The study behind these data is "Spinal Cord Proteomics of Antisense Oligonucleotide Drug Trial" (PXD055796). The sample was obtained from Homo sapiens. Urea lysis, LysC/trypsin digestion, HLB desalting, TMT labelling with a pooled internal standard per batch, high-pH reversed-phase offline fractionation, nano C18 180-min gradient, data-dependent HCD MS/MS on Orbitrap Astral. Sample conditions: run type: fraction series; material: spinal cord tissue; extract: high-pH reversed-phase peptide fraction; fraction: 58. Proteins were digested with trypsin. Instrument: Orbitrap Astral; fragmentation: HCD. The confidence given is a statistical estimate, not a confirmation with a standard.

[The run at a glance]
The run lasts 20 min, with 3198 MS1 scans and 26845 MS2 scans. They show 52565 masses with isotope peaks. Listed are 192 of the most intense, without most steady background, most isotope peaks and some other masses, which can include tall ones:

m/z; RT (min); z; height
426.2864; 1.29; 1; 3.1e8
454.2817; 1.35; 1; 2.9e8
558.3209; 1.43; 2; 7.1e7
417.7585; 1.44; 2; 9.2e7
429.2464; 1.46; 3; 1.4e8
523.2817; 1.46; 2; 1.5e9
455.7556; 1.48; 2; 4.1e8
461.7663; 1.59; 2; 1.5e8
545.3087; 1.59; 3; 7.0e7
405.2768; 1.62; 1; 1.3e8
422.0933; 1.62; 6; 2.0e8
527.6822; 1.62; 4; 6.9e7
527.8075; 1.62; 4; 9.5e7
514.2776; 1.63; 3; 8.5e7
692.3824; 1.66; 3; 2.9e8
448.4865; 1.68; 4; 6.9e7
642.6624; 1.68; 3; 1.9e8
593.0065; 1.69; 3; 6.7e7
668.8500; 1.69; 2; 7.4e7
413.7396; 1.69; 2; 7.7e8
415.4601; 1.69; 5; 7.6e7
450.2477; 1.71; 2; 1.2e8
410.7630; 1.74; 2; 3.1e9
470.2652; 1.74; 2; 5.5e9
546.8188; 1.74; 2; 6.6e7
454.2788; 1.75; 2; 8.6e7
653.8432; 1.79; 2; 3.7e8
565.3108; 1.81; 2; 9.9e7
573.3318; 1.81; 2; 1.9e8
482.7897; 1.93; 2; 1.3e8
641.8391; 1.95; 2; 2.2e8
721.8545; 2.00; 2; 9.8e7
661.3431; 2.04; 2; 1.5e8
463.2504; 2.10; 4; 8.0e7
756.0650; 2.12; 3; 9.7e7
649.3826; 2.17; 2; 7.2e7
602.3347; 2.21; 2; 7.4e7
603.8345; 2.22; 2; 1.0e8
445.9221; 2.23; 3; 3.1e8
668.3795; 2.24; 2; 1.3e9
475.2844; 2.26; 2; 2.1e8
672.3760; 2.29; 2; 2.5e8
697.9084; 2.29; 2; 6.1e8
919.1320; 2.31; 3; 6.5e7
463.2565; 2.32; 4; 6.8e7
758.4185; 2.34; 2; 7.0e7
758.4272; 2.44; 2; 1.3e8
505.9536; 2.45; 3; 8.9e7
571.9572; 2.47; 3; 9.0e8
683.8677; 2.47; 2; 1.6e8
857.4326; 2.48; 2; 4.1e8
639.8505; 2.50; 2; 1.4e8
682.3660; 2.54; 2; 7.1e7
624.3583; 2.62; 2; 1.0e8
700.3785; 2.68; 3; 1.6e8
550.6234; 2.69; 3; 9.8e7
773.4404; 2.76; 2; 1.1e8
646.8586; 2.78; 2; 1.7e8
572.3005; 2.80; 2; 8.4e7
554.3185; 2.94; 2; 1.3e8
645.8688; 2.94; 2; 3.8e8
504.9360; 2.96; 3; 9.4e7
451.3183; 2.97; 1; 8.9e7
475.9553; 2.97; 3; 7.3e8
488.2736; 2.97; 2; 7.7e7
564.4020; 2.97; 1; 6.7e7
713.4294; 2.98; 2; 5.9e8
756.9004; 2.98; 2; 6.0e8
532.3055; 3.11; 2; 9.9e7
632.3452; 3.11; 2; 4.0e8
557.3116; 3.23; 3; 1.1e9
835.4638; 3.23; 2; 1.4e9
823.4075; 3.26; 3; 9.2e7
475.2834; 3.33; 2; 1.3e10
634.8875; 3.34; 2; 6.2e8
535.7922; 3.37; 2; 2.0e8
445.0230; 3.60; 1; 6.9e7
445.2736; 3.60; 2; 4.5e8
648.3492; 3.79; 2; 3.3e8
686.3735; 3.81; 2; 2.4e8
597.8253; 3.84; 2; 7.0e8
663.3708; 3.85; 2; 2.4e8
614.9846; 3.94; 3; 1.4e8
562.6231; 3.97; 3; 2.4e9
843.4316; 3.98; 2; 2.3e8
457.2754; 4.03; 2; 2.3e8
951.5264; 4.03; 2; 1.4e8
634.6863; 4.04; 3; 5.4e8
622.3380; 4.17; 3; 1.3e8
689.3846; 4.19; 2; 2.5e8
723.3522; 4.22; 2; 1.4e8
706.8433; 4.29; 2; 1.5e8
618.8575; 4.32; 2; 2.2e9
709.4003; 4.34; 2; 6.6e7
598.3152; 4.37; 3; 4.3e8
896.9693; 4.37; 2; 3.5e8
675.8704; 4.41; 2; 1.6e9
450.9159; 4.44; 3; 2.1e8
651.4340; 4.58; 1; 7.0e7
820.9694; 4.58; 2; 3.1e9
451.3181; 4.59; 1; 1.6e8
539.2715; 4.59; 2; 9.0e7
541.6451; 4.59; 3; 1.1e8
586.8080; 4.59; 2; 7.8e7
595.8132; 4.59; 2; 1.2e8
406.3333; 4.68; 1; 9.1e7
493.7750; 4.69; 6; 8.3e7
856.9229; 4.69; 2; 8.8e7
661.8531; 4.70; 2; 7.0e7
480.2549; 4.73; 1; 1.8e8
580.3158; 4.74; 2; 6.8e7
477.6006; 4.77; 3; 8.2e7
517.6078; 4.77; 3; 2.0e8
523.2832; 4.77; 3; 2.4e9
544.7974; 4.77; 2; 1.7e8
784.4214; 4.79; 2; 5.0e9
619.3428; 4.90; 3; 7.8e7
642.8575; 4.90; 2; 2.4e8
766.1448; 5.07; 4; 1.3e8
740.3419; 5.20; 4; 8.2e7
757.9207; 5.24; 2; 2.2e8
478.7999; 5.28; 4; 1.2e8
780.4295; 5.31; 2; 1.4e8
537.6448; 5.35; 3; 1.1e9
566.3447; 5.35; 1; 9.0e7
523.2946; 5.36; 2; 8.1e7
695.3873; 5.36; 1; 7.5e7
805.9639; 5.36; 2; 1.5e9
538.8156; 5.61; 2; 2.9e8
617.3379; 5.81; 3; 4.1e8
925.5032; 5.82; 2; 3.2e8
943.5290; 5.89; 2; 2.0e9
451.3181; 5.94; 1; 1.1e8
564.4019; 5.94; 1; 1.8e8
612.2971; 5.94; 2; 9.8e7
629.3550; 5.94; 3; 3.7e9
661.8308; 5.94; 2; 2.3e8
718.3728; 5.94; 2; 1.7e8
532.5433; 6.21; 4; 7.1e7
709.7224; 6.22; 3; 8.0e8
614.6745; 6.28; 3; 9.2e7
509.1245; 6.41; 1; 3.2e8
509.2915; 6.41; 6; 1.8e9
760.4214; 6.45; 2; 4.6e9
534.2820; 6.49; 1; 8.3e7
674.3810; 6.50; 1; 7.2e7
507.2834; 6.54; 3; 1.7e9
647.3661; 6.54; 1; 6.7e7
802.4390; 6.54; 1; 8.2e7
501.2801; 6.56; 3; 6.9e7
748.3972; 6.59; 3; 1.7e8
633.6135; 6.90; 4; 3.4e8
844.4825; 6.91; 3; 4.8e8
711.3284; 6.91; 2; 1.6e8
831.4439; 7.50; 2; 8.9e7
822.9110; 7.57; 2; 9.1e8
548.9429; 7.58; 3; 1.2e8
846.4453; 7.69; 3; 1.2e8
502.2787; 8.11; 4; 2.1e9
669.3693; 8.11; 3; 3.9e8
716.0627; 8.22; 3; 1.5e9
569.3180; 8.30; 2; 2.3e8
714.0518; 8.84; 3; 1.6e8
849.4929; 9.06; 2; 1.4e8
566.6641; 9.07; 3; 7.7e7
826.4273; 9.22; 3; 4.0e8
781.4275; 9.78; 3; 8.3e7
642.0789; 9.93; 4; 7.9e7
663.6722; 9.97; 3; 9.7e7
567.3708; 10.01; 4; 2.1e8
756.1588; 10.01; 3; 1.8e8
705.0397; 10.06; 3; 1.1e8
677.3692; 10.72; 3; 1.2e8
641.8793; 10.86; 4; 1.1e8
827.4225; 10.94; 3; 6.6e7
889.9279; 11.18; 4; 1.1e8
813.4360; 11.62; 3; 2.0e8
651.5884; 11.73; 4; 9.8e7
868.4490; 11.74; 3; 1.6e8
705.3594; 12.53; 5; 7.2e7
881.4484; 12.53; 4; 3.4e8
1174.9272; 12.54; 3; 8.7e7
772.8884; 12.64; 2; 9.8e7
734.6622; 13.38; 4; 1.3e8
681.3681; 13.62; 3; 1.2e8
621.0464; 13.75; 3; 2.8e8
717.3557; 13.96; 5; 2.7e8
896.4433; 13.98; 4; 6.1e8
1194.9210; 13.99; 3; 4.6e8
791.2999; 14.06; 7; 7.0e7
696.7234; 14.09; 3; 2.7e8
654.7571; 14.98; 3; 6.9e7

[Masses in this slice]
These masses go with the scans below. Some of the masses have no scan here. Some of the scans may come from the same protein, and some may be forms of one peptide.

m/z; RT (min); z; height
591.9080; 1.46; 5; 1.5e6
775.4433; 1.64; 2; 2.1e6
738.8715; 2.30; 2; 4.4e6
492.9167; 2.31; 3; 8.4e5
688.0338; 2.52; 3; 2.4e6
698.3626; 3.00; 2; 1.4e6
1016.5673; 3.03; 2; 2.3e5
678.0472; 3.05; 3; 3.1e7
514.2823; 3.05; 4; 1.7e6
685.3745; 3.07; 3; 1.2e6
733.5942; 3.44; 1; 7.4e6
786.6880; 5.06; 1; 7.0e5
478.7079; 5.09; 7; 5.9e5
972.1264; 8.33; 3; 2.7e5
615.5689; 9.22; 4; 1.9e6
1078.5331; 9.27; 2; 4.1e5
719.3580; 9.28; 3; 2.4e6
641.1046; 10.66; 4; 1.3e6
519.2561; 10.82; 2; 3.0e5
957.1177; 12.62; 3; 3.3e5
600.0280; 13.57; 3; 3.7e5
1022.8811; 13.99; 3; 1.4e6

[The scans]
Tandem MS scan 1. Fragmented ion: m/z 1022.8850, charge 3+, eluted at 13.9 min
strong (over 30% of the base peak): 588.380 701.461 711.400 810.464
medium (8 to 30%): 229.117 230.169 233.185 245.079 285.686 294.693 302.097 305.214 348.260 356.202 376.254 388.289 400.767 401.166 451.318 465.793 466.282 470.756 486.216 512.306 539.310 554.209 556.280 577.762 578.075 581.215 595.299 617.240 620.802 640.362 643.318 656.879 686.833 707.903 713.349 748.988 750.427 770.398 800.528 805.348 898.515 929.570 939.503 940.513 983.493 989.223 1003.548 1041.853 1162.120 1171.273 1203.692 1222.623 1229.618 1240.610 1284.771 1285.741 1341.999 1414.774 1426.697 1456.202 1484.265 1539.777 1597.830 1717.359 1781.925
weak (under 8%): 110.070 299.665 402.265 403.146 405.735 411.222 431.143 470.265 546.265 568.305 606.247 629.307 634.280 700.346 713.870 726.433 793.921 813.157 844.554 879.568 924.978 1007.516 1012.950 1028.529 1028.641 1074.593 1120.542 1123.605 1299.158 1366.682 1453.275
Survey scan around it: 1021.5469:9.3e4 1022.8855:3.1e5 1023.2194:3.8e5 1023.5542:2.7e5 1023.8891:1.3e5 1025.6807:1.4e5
Peak annotations: imm H (110.070), internal-VE (229.117), y2++ (294.693), internal-EGD (302.097), whole tag (305.214), a1 (348.260), b1 (376.254), y4++ (400.767), internal-VEGD (401.166), internal-EGDE (431.143), y1 (451.318), b2 (539.310), y2 (588.380), b3 (640.362), y3 (701.461), y10++ (707.903), b4 (711.400), y4 (800.528), b5 (810.464), y5 (929.570), b6 (939.503), b6 isotope (940.513), y6 (1028.641), b9 (1240.610), y9 (1285.741), y10 (1414.774), b11 (1426.697), b12 (1539.777), b14 (1781.925)
Top hit: (+304.21)-AYTAVEGDEVSLLEGEAVEVIHK(+304.21) (prob. 0.99)

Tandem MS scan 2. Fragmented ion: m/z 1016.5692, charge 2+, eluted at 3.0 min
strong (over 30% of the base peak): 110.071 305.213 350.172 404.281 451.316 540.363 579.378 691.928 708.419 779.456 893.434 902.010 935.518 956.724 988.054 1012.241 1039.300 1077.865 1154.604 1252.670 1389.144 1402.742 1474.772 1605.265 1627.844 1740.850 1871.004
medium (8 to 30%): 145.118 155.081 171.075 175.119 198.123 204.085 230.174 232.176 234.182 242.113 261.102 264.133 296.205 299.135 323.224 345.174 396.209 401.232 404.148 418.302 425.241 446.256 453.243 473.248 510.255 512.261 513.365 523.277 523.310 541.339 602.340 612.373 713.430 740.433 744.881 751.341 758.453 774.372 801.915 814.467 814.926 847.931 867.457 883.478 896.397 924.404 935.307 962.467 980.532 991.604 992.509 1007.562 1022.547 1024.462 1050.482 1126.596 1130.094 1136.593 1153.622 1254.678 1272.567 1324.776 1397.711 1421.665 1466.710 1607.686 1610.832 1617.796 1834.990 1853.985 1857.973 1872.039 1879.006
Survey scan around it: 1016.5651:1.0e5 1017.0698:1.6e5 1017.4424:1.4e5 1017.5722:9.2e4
Peak annotations: imm H (110.071), whole tag (305.213), b1 (404.281), y1 (451.316), b7-H2O++ (512.261), b2 (541.339), y3 (579.378), b3 (612.373), y4 (708.419), y5 (779.456), y13++ (814.926), y7 (991.604), prec-H2O++ (1007.562), b8-H2O (1136.593), b8 (1154.604), y11-H2O (1402.742), y12-NH3 (1474.772), y13-H2O (1610.832)
Top hit: (+304.21)-VHAENGELVAEGAK(+304.21) (prob. 0.99)

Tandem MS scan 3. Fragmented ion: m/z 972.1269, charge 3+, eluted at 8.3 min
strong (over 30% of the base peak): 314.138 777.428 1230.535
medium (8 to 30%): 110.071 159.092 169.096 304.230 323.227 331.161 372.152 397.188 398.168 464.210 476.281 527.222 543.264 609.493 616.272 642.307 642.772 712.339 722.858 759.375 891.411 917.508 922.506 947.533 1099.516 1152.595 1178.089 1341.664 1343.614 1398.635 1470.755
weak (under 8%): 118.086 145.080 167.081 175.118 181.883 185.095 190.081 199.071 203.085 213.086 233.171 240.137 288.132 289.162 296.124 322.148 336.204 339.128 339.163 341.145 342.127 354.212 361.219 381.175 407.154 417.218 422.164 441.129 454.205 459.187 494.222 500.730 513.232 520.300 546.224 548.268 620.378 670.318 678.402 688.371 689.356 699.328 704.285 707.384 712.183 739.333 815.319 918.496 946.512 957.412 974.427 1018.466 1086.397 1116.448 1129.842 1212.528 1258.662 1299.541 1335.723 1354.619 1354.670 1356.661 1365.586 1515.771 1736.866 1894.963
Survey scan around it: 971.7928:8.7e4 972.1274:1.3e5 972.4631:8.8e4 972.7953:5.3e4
Peak annotations: imm W (159.092), y1 (175.118), internal-APA (240.137), y2 (289.162), internal-PDT-H2O (296.124), internal-PDT (314.138), y5-NH3++ (322.148), internal-PDQ (341.145), internal-QDQ (372.152), internal-PAPD (381.175), y3 (417.218), y8-H2O++ (500.730), b2 (520.300), y5-H2O (642.307), y11-NH3++ (642.772), a3 (678.402), b3-H2O (688.371), b3-NH3 (689.356), b4 (777.428), y8 (1018.466), y9-NH3 (1116.448), y10-H2O (1212.528), y10 (1230.535), b9 (1258.662), y12 (1398.635), b11 (1515.771)
Top hit: (+304.21)-NTWAPAPDTWAPAPDQTEQDQNR with an M+1 precursor (prob. 0.90)

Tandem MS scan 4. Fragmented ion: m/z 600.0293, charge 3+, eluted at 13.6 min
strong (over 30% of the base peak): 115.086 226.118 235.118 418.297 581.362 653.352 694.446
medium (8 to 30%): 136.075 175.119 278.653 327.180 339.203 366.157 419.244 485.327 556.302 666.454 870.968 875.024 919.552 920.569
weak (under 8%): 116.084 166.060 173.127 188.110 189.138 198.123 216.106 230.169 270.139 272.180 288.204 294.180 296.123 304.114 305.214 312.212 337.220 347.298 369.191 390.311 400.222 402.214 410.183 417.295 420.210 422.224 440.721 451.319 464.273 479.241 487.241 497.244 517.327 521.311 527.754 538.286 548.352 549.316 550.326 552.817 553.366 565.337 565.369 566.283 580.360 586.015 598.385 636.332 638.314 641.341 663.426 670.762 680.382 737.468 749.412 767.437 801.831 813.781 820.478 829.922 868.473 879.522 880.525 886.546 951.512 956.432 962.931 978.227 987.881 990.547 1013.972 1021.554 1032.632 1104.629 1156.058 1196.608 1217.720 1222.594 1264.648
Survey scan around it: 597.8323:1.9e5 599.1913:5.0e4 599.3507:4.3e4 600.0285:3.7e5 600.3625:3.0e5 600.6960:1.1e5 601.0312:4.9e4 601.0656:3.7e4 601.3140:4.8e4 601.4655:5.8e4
Peak annotations: imm Y (136.075), y1 (175.119), internal-PQ-CO (198.123), internal-PQ (226.118), internal-PH (235.118), y4-NH3++ (270.139), y4++ (278.653), y2 (288.204), whole tag (305.214), y5++ (327.180), internal-LPQ (339.203), internal-PHM (366.157), a1 (390.311), y3-NH3 (402.214), b1 (418.297), y3 (419.244), internal-IPHM (479.241), y4-H2O (538.286), y9++ (552.817), a2 (553.366), y4 (556.302), b2 (581.362), y5-NH3 (636.332), y5 (653.352), a3 (666.454), b3 (694.446), y6-NH3 (749.412), y7 (879.522), b5 (919.552), y8-NH3 (990.547), b6 (1032.632), y9 (1104.629), y10 (1217.720)
Top hit: (+304.21)-LYLPQLIPHMLR (prob. 0.99)

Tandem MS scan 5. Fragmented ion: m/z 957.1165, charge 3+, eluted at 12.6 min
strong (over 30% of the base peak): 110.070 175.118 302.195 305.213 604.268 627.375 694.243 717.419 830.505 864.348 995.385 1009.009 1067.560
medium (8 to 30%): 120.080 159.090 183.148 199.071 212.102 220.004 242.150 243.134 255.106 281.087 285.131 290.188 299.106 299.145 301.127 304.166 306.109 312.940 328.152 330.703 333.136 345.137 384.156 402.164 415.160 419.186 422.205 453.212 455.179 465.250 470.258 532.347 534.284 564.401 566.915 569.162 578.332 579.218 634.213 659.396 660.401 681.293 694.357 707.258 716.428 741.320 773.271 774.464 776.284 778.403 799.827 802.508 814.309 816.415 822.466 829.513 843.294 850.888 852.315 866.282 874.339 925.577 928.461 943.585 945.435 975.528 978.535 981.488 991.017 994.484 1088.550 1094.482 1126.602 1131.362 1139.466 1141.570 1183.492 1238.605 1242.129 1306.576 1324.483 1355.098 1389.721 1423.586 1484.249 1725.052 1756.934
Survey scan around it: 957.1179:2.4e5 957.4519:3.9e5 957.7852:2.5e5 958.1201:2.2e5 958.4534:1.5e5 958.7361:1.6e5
Peak annotations: y1 (175.118), internal-AVA (242.150), whole tag (305.213), y3-NH3 (402.164), y3 (419.186), internal-LIQD (470.258), y4 (579.218), b5 (660.401), y5 (694.243), b6 (717.419), y6-NH3 (776.284), a7 (802.508), b7 (830.505), y7 (864.348), b8-H2O (925.577), b8 (943.585), y8 (995.385), y11-NH3 (1324.483)
Top hit: (+304.21)-GAVAGGLIQDLDNC(+57.02)SVMAVDC(+57.02)EDR (prob. 0.90)

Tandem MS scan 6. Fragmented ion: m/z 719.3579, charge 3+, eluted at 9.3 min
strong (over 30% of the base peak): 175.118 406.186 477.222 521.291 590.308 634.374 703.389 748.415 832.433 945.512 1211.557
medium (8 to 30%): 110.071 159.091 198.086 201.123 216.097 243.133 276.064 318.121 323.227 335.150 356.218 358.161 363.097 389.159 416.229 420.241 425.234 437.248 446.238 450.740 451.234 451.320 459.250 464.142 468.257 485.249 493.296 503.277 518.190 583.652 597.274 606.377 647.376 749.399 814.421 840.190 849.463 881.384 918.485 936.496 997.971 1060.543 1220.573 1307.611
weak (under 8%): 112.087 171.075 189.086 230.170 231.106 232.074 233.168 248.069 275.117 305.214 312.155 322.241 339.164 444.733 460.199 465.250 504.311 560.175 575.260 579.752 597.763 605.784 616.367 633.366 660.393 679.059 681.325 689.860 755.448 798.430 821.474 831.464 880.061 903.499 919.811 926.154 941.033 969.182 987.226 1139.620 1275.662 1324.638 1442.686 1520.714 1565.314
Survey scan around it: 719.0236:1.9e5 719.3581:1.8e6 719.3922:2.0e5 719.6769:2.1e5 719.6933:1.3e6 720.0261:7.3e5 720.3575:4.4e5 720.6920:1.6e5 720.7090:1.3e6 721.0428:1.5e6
Peak annotations: imm R-NH3 (112.087), internal-TS-H2O (171.075), y1 (175.118), internal-TS (189.086), internal-NT-H2O (198.086), internal-NT (216.097), internal-AC(+57.02) (232.074), internal-IE (243.133), internal-SC(+57.02) (248.069), internal-C(+57.02)D (276.064), whole tag (305.214), y2-NH3 (318.121), y2 (335.150), internal-IEL (356.218), internal-DIE (358.161), internal-SC(+57.02)D (363.097), y3-NH3 (389.159), y3 (406.186), b1 (420.241), y4-NH3 (460.199), internal-TSC(+57.02)D (464.142), y4 (477.222), a2 (493.296), b2-H2O (503.277), internal-C(+57.02)DIE (518.190), b2 (521.291), y5 (590.308), a3 (606.377), b3-H2O (616.367), b3 (634.374), y6 (703.389), b4 (748.415), y7-H2O (814.421), a5 (821.474), y7 (832.433), b5 (849.463), b6-H2O (918.485), b6 (936.496), y8 (945.512), y9 (1060.543), b8 (1211.557), y10 (1220.573), y11 (1307.611), b9 (1324.638)
Top hit: (+304.21)-DTINTSC(+57.02)DIELLAAC(+57.02)R (prob. 0.99)

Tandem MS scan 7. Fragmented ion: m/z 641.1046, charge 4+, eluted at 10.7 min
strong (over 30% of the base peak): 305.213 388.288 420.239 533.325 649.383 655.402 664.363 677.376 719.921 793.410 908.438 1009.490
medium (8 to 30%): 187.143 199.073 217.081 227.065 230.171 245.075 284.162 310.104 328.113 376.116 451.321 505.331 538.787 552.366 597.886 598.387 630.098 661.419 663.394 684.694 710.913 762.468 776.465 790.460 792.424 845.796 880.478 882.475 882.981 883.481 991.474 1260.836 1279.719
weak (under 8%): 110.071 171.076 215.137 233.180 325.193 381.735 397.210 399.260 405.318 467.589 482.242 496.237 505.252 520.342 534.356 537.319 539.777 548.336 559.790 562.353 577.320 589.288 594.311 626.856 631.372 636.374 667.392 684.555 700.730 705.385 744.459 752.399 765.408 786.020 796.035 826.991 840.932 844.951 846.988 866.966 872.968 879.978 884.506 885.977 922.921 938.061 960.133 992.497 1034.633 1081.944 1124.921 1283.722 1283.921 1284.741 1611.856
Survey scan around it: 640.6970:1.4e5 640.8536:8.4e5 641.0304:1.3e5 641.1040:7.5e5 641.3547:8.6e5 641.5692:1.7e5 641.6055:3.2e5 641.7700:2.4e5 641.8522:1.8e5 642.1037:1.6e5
Peak annotations: imm H (110.071), whole tag (305.213), b1 (420.239), y1 (451.321), a2 (505.331), b2 (533.325), y2-H2O (534.356), y2 (552.366), internal-DK(+304.21)T-H2O (631.372), a3 (636.374), internal-DK(+304.21)T (649.383), b3 (664.363), y7-H2O++ (710.913), y7++ (719.921), y4 (790.460), y10-H2O++ (883.481), b10++ (885.977)
Top hit: (+304.21)-DLMLEESDK(+304.21)THTTK(+304.21) with an M+1 precursor (prob. 0.90)

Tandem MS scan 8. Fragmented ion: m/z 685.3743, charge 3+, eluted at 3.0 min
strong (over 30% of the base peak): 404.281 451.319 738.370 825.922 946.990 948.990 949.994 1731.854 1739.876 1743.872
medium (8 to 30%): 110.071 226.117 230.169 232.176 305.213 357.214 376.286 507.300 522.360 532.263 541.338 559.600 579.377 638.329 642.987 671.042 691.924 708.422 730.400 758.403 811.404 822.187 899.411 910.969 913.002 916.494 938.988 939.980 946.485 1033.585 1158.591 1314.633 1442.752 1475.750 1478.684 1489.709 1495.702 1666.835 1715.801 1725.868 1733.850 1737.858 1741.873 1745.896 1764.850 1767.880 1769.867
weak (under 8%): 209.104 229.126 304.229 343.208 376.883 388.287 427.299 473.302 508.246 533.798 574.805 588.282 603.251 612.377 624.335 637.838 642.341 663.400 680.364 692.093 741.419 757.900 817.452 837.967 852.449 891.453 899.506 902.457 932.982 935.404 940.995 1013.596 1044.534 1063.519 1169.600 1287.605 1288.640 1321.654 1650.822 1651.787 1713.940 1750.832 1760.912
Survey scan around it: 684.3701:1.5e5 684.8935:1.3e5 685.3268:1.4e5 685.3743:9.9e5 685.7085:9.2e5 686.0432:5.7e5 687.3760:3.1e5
Against scan 2, the neutral mass is about 21.98 Da heavier. Recurring here: that scan's b1, b2, b3, y1, y3 and y4. Moved by the same mass, divided by the ion's charge: that scan's y13++ to 825.922.
Peak annotations: imm H (110.071), whole tag (305.213), a1 (376.286), b1 (404.281), y1 (451.319), y2 (522.360), b7++ (532.263), b2 (541.338), y3 (579.377), b3 (612.377), b9++ (638.329), y4 (708.422), b11++ (738.370), b4 (741.419), y13++ (825.922), b7 (1063.519), b8-H2O (1158.591), y11 (1442.752), b11 (1475.750), y13 (1650.822)
Top hit: (+304.21)-VHAENGELVAEGAK(+304.21) and a sodium ion in place of a proton (+21.982 Da), position not fixed by the fragments (prob. 0.90)

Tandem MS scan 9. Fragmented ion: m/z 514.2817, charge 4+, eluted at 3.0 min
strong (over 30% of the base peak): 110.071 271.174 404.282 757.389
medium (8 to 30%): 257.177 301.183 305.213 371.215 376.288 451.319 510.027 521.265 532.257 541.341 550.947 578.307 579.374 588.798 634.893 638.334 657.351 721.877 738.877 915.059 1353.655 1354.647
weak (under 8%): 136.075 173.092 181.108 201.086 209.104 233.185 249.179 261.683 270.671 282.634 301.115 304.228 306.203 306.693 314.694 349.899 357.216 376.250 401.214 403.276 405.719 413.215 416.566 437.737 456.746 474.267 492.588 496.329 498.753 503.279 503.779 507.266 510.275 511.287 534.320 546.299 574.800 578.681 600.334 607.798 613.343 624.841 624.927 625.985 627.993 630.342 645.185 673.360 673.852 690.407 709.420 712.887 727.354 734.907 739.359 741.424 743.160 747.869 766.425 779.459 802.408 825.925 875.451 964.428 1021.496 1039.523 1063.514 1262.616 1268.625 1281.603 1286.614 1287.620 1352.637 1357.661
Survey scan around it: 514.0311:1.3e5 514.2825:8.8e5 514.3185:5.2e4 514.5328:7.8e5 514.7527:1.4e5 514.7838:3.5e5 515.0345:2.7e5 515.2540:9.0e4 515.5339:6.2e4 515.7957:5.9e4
Same neutral mass as scan 8, at another charge and at about the same time. The peaks in common include that scan's b2, b4, b7, b7++, b9++, y1, y3 and y13++.
Peak annotations: imm H (110.071), internal-AE-CO (173.092), internal-HA-CO (181.108), internal-AE (201.086), internal-HA (209.104), y2++ (261.683), b2++ (271.174), internal-ENG (301.115), whole tag (305.213), b3++ (306.693), b4++ (371.215), a1 (376.288), b1 (404.282), y1 (451.319), b6++ (456.746), prec-NH3++++ (510.027), prec-NH3++++ isotope (510.275), b7++ (532.257), b2 (541.341), y13+++ (550.947), y3 (579.374), b8++ (588.798), y9++ (600.334), b9++ (638.334), y10++ (657.351), b10++ (673.852), y4-H2O (690.407), y11++ (721.877), b4 (741.424), y12++ (757.389), y5 (779.459), b13++ (802.408), y13++ (825.925), b7 (1063.514)
Top hit: (+304.21)-VHAENGELVAEGAK(+304.21) + a sodium ion in place of a proton (+21.982 Da) (site open) (prob. 0.90)

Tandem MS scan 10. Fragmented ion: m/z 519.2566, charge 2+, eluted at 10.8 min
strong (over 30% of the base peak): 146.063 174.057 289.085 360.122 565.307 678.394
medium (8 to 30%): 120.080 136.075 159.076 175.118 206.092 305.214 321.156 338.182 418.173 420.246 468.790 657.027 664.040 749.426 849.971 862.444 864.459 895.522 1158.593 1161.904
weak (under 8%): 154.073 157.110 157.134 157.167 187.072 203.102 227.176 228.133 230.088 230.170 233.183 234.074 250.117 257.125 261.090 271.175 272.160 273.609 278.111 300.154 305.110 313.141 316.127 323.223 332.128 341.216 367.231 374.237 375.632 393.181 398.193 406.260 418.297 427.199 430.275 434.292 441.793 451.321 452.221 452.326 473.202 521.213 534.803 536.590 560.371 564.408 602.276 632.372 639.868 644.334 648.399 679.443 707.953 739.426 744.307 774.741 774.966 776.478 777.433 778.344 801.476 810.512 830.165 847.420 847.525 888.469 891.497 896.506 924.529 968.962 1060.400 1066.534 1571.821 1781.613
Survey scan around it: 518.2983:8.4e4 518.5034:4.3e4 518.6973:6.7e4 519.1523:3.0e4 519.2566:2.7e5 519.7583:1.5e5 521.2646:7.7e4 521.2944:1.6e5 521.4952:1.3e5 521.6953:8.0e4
Peak annotations: imm Y (136.075), a1 (146.063), internal-DA-CO (159.076), b1 (174.057), y1 (175.118), internal-DA (187.072), internal-IL (227.176), internal-LN (228.133), internal-NY-CO (250.117), a2 (261.090), internal-NY (278.111), b2 (289.085), internal-DAI (300.154), y2-NH3 (321.156), a3 (332.128), y2 (338.182), internal-ILN (341.216), b3 (360.122), y3 (452.221), b4 (473.202), y4 (565.307), y5 (678.394), y6 (749.426), y7-NH3 (847.420), y7 (864.459)
Top hit: (+42.01)-MDAILNYR (prob. 0.99)

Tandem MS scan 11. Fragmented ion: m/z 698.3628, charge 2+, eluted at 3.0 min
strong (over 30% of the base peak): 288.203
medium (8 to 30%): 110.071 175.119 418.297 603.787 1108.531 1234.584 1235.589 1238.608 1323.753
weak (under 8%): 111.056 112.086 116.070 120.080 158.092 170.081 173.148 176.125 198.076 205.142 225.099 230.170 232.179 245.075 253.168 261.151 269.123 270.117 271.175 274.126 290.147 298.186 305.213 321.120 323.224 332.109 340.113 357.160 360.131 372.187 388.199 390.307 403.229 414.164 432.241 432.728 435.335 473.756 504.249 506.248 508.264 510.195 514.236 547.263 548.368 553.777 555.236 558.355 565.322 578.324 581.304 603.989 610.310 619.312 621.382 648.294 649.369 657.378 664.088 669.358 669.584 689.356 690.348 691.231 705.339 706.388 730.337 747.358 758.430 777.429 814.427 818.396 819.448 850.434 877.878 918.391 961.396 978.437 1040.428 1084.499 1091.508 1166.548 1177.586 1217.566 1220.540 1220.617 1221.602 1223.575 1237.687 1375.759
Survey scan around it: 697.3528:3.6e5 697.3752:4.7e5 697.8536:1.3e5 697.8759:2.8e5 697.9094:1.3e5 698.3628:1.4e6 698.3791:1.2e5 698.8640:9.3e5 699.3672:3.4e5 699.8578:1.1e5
Peak annotations: imm R-NH3 (112.086), y1-NH3 (158.092), y1 (175.119), internal-ED (245.075), y2-NH3 (271.175), y2 (288.203), whole tag (305.213), internal-SED (332.109), internal-C(+57.02)AGA (360.131), a1 (390.307), y3 (403.229), b1 (418.297), b2 (578.324), y5 (619.312), a3 (621.382), b3 (649.369), prec-H2O++ (689.356), y6 (690.348), b4 (706.388), y7-NH3 (730.337), y7 (747.358), b5 (777.429), y8 (818.396), y9-NH3 (961.396), y9 (978.437), b8 (1108.531), b9 (1221.602)
Top hit: (+304.21)-LC(+57.02)AGASEDIR (prob. 0.99)

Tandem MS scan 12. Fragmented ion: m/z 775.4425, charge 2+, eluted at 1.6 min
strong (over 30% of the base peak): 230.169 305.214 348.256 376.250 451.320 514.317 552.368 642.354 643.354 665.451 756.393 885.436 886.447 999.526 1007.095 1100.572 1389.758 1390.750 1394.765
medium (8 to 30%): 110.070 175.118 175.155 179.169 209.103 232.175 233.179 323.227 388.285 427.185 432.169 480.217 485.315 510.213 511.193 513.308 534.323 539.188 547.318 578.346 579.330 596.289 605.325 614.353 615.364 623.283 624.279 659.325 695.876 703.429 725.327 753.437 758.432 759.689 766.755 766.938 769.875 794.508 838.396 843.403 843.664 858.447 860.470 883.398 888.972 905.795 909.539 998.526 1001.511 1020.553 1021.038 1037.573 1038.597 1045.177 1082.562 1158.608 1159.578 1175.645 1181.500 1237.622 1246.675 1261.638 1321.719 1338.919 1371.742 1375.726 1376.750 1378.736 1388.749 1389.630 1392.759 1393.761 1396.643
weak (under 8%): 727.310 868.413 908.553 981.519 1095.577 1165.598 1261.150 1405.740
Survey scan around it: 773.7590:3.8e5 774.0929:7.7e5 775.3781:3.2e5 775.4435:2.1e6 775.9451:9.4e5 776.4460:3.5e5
Peak annotations: imm H (110.070), whole tag (305.214), a1 (348.256), b1 (376.250), y1 (451.320), a2 (485.315), b2 (513.308), y2 (552.368), a3 (614.353), b3 (642.354), y3 (665.451), b4 (756.393), prec-NH3++ (766.938), y4 (794.508), b5-NH3 (868.413), b5 (885.436), b5 isotope (886.447), y5 (908.553), b6 (998.526), y6-NH3 (1020.553), y6 (1037.573), b7-NH3 (1082.562)
Top hit: (+304.21)-AHENEITK(+304.21) (prob. 0.99)

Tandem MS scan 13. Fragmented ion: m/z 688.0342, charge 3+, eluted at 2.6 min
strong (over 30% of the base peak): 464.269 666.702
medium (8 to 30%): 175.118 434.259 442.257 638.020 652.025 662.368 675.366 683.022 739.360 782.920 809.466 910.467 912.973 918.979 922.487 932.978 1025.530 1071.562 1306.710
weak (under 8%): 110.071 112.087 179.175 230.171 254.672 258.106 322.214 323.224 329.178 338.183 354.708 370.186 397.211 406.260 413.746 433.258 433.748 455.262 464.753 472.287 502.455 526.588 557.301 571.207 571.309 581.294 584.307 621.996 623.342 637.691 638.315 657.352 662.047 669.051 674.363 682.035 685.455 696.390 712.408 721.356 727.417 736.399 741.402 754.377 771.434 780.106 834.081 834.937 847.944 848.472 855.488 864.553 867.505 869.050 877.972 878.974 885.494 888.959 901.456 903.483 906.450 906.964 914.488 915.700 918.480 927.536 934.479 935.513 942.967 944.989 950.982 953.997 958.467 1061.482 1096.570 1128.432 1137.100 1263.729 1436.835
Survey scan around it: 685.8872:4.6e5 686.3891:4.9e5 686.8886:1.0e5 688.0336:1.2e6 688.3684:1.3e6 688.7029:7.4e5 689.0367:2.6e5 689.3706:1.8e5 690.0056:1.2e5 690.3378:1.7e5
Peak annotations: imm R-NH3 (112.087), y1 (175.118), a1 (406.260), y7++ (413.746), b1 (434.259), y4-NH3 (455.262), y8++ (464.269), y4 (472.287), y10++ (557.301), b2 (581.294), b3 (638.315), y12++ (662.368), prec-CH4SO+++ (666.702), b4-CH4SO (675.366), prec-H2O+++ (682.035), y6-NH3 (712.408), b4-H2O (721.356), b4 (739.360), y14++ (741.402), y7-NH3 (809.466), b6-CH4SO (885.494), y8 (927.536), y9-NH3 (1025.530), b8-CH4SO (1071.562), y10-NH3 (1096.570), y12-NH3 (1306.710)
Top hit: (+304.21)-EM(+15.99)GTPLADTPTRPVTR (prob. 0.99)

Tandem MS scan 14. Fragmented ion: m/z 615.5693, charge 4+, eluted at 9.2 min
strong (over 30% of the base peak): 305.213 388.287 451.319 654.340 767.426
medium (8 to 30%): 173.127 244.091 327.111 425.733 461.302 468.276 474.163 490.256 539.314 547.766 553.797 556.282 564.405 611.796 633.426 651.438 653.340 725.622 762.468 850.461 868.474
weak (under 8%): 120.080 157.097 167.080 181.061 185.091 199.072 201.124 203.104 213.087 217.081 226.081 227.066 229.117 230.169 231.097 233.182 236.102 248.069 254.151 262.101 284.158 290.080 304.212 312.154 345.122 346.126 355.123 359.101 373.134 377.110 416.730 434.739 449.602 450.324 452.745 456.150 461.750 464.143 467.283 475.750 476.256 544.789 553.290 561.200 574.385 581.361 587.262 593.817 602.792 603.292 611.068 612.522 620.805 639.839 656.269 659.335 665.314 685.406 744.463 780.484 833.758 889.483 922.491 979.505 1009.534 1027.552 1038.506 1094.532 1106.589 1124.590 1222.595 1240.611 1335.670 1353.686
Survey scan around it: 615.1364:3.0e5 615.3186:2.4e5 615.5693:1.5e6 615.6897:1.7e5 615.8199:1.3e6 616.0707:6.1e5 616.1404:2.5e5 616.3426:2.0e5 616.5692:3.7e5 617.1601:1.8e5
Peak annotations: no assignments
Top hit: none found

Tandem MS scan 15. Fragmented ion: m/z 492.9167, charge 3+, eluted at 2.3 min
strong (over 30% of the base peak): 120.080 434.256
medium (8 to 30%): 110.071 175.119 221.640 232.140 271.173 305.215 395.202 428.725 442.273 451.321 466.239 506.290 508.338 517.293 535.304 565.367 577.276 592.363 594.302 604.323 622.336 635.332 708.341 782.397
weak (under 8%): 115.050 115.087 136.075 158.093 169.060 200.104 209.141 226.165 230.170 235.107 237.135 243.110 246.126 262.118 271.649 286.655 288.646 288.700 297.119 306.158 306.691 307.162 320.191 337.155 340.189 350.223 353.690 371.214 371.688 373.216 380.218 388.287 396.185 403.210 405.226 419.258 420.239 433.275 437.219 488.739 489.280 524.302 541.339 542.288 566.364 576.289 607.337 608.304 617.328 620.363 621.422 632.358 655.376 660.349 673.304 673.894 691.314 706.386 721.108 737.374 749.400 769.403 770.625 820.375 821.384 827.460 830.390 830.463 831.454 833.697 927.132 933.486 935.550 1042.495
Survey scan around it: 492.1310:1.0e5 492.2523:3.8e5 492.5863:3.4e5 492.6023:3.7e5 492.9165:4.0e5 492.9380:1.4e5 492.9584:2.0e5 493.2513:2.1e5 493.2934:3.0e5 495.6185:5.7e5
Peak annotations: imm F (120.080), imm Y (136.075), y1-NH3 (158.093), y1 (175.119), y2 (232.140), whole tag (305.215), y3 (395.202), b1 (434.256), y4 (466.239), b2-H2O (517.293), b2 (535.304), y5-NH3 (577.276), y5 (594.302), b3-H2O (604.323), b3 (622.336), y6-NH3 (691.314), y6 (708.341), b4 (769.403)
Top hit: (+304.21)-ETSFNQAYGR (prob. 0.99)

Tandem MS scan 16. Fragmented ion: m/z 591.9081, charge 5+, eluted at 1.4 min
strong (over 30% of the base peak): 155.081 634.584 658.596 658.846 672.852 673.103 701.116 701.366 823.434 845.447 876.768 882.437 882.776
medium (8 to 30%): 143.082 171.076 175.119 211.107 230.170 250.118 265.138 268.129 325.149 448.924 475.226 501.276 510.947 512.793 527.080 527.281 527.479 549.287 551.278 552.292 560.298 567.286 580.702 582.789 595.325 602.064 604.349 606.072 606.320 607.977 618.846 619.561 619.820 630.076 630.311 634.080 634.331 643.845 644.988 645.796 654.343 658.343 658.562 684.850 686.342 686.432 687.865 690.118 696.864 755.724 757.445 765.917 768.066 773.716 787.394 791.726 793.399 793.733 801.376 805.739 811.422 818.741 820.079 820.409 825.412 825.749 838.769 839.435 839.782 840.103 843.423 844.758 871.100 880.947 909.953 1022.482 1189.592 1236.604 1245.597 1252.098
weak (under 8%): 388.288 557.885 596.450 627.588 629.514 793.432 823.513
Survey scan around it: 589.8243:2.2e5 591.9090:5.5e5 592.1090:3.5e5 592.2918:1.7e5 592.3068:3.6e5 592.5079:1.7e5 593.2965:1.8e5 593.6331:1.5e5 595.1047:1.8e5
Peak annotations: no assignments
Top hit: unknown

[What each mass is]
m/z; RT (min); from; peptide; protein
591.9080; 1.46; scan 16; unlabelled; -
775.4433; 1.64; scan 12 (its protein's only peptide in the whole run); (+304.21)-AHENEITK(+304.21); DCN (rests on one peptide)
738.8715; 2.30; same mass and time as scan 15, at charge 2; (+304.21)-ETSFNQAYGR; MTOR
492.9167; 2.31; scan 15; (+304.21)-ETSFNQAYGR; MTOR
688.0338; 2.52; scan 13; (+304.21)-EM(+15.99)GTPLADTPTRPVTR; DPYSL5
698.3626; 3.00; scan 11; (+304.21)-LC(+57.02)AGASEDIR; MYO6
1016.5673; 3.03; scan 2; (+304.21)-VHAENGELVAEGAK(+304.21); DPYSL5
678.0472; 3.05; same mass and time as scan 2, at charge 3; (+304.21)-VHAENGELVAEGAK(+304.21); DPYSL5
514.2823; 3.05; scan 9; (+304.21)-VHAENGELVAEGAK(+304.21) + a sodium ion in place of a proton (+21.982 Da) (site open); DPYSL5
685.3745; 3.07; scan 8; (+304.21)-VHAENGELVAEGAK(+304.21) and a sodium ion in place of a proton (+21.982 Da), position not fixed by the fragments; DPYSL5
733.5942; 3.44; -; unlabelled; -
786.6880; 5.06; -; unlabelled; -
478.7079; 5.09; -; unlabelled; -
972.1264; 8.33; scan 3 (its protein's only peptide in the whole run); (+304.21)-NTWAPAPDTWAPAPDQTEQDQNR with an M+1 precursor; ILRUN (rests on one peptide)
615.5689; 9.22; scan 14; unlabelled; -
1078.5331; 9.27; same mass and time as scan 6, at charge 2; (+304.21)-DTINTSC(+57.02)DIELLAAC(+57.02)R; MYO6
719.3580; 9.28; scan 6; (+304.21)-DTINTSC(+57.02)DIELLAAC(+57.02)R; MYO6
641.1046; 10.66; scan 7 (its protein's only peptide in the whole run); (+304.21)-DLMLEESDK(+304.21)THTTK(+304.21) with an M+1 precursor; DNAJC12 (rests on one peptide)
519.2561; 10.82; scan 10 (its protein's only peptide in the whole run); (+42.01)-MDAILNYR; DNAJC12 (rests on one peptide)
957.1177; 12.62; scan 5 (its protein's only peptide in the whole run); (+304.21)-GAVAGGLIQDLDNC(+57.02)SVMAVDC(+57.02)EDR; APPL2 (rests on one peptide)
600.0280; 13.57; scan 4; (+304.21)-LYLPQLIPHMLR; MTOR
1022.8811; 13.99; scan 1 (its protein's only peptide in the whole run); (+304.21)-AYTAVEGDEVSLLEGEAVEVIHK(+304.21); NCF1B (or a close relative) (rests on one peptide)

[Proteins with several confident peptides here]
- Scans 2, 8, 9 and 13: 2 peptides of Dihydropyrimidinase-related protein 5 (DPYSL5, Q9BPU6). These scans cover residues 190-203 and 506-521 of its 564 residues.
- Scans 4 and 15: 2 peptides of Serine/threonine-protein kinase mTOR (MTOR, P42345). These scans cover residues 1069-1080 and 2067-2076 of its 2549 residues.
- Scans 6 and 11: 2 peptides of Unconventional myosin-VI (MYO6, Q9UM54). These scans cover residues 251-260 and 1096-1111 of its 1294 residues.
- Scans 7 and 10: 2 peptides of DnaJ homolog subfamily C member 12 (DNAJC12, Q9UKB3). These scans cover residues 1-8 and 110-123 of its 198 residues.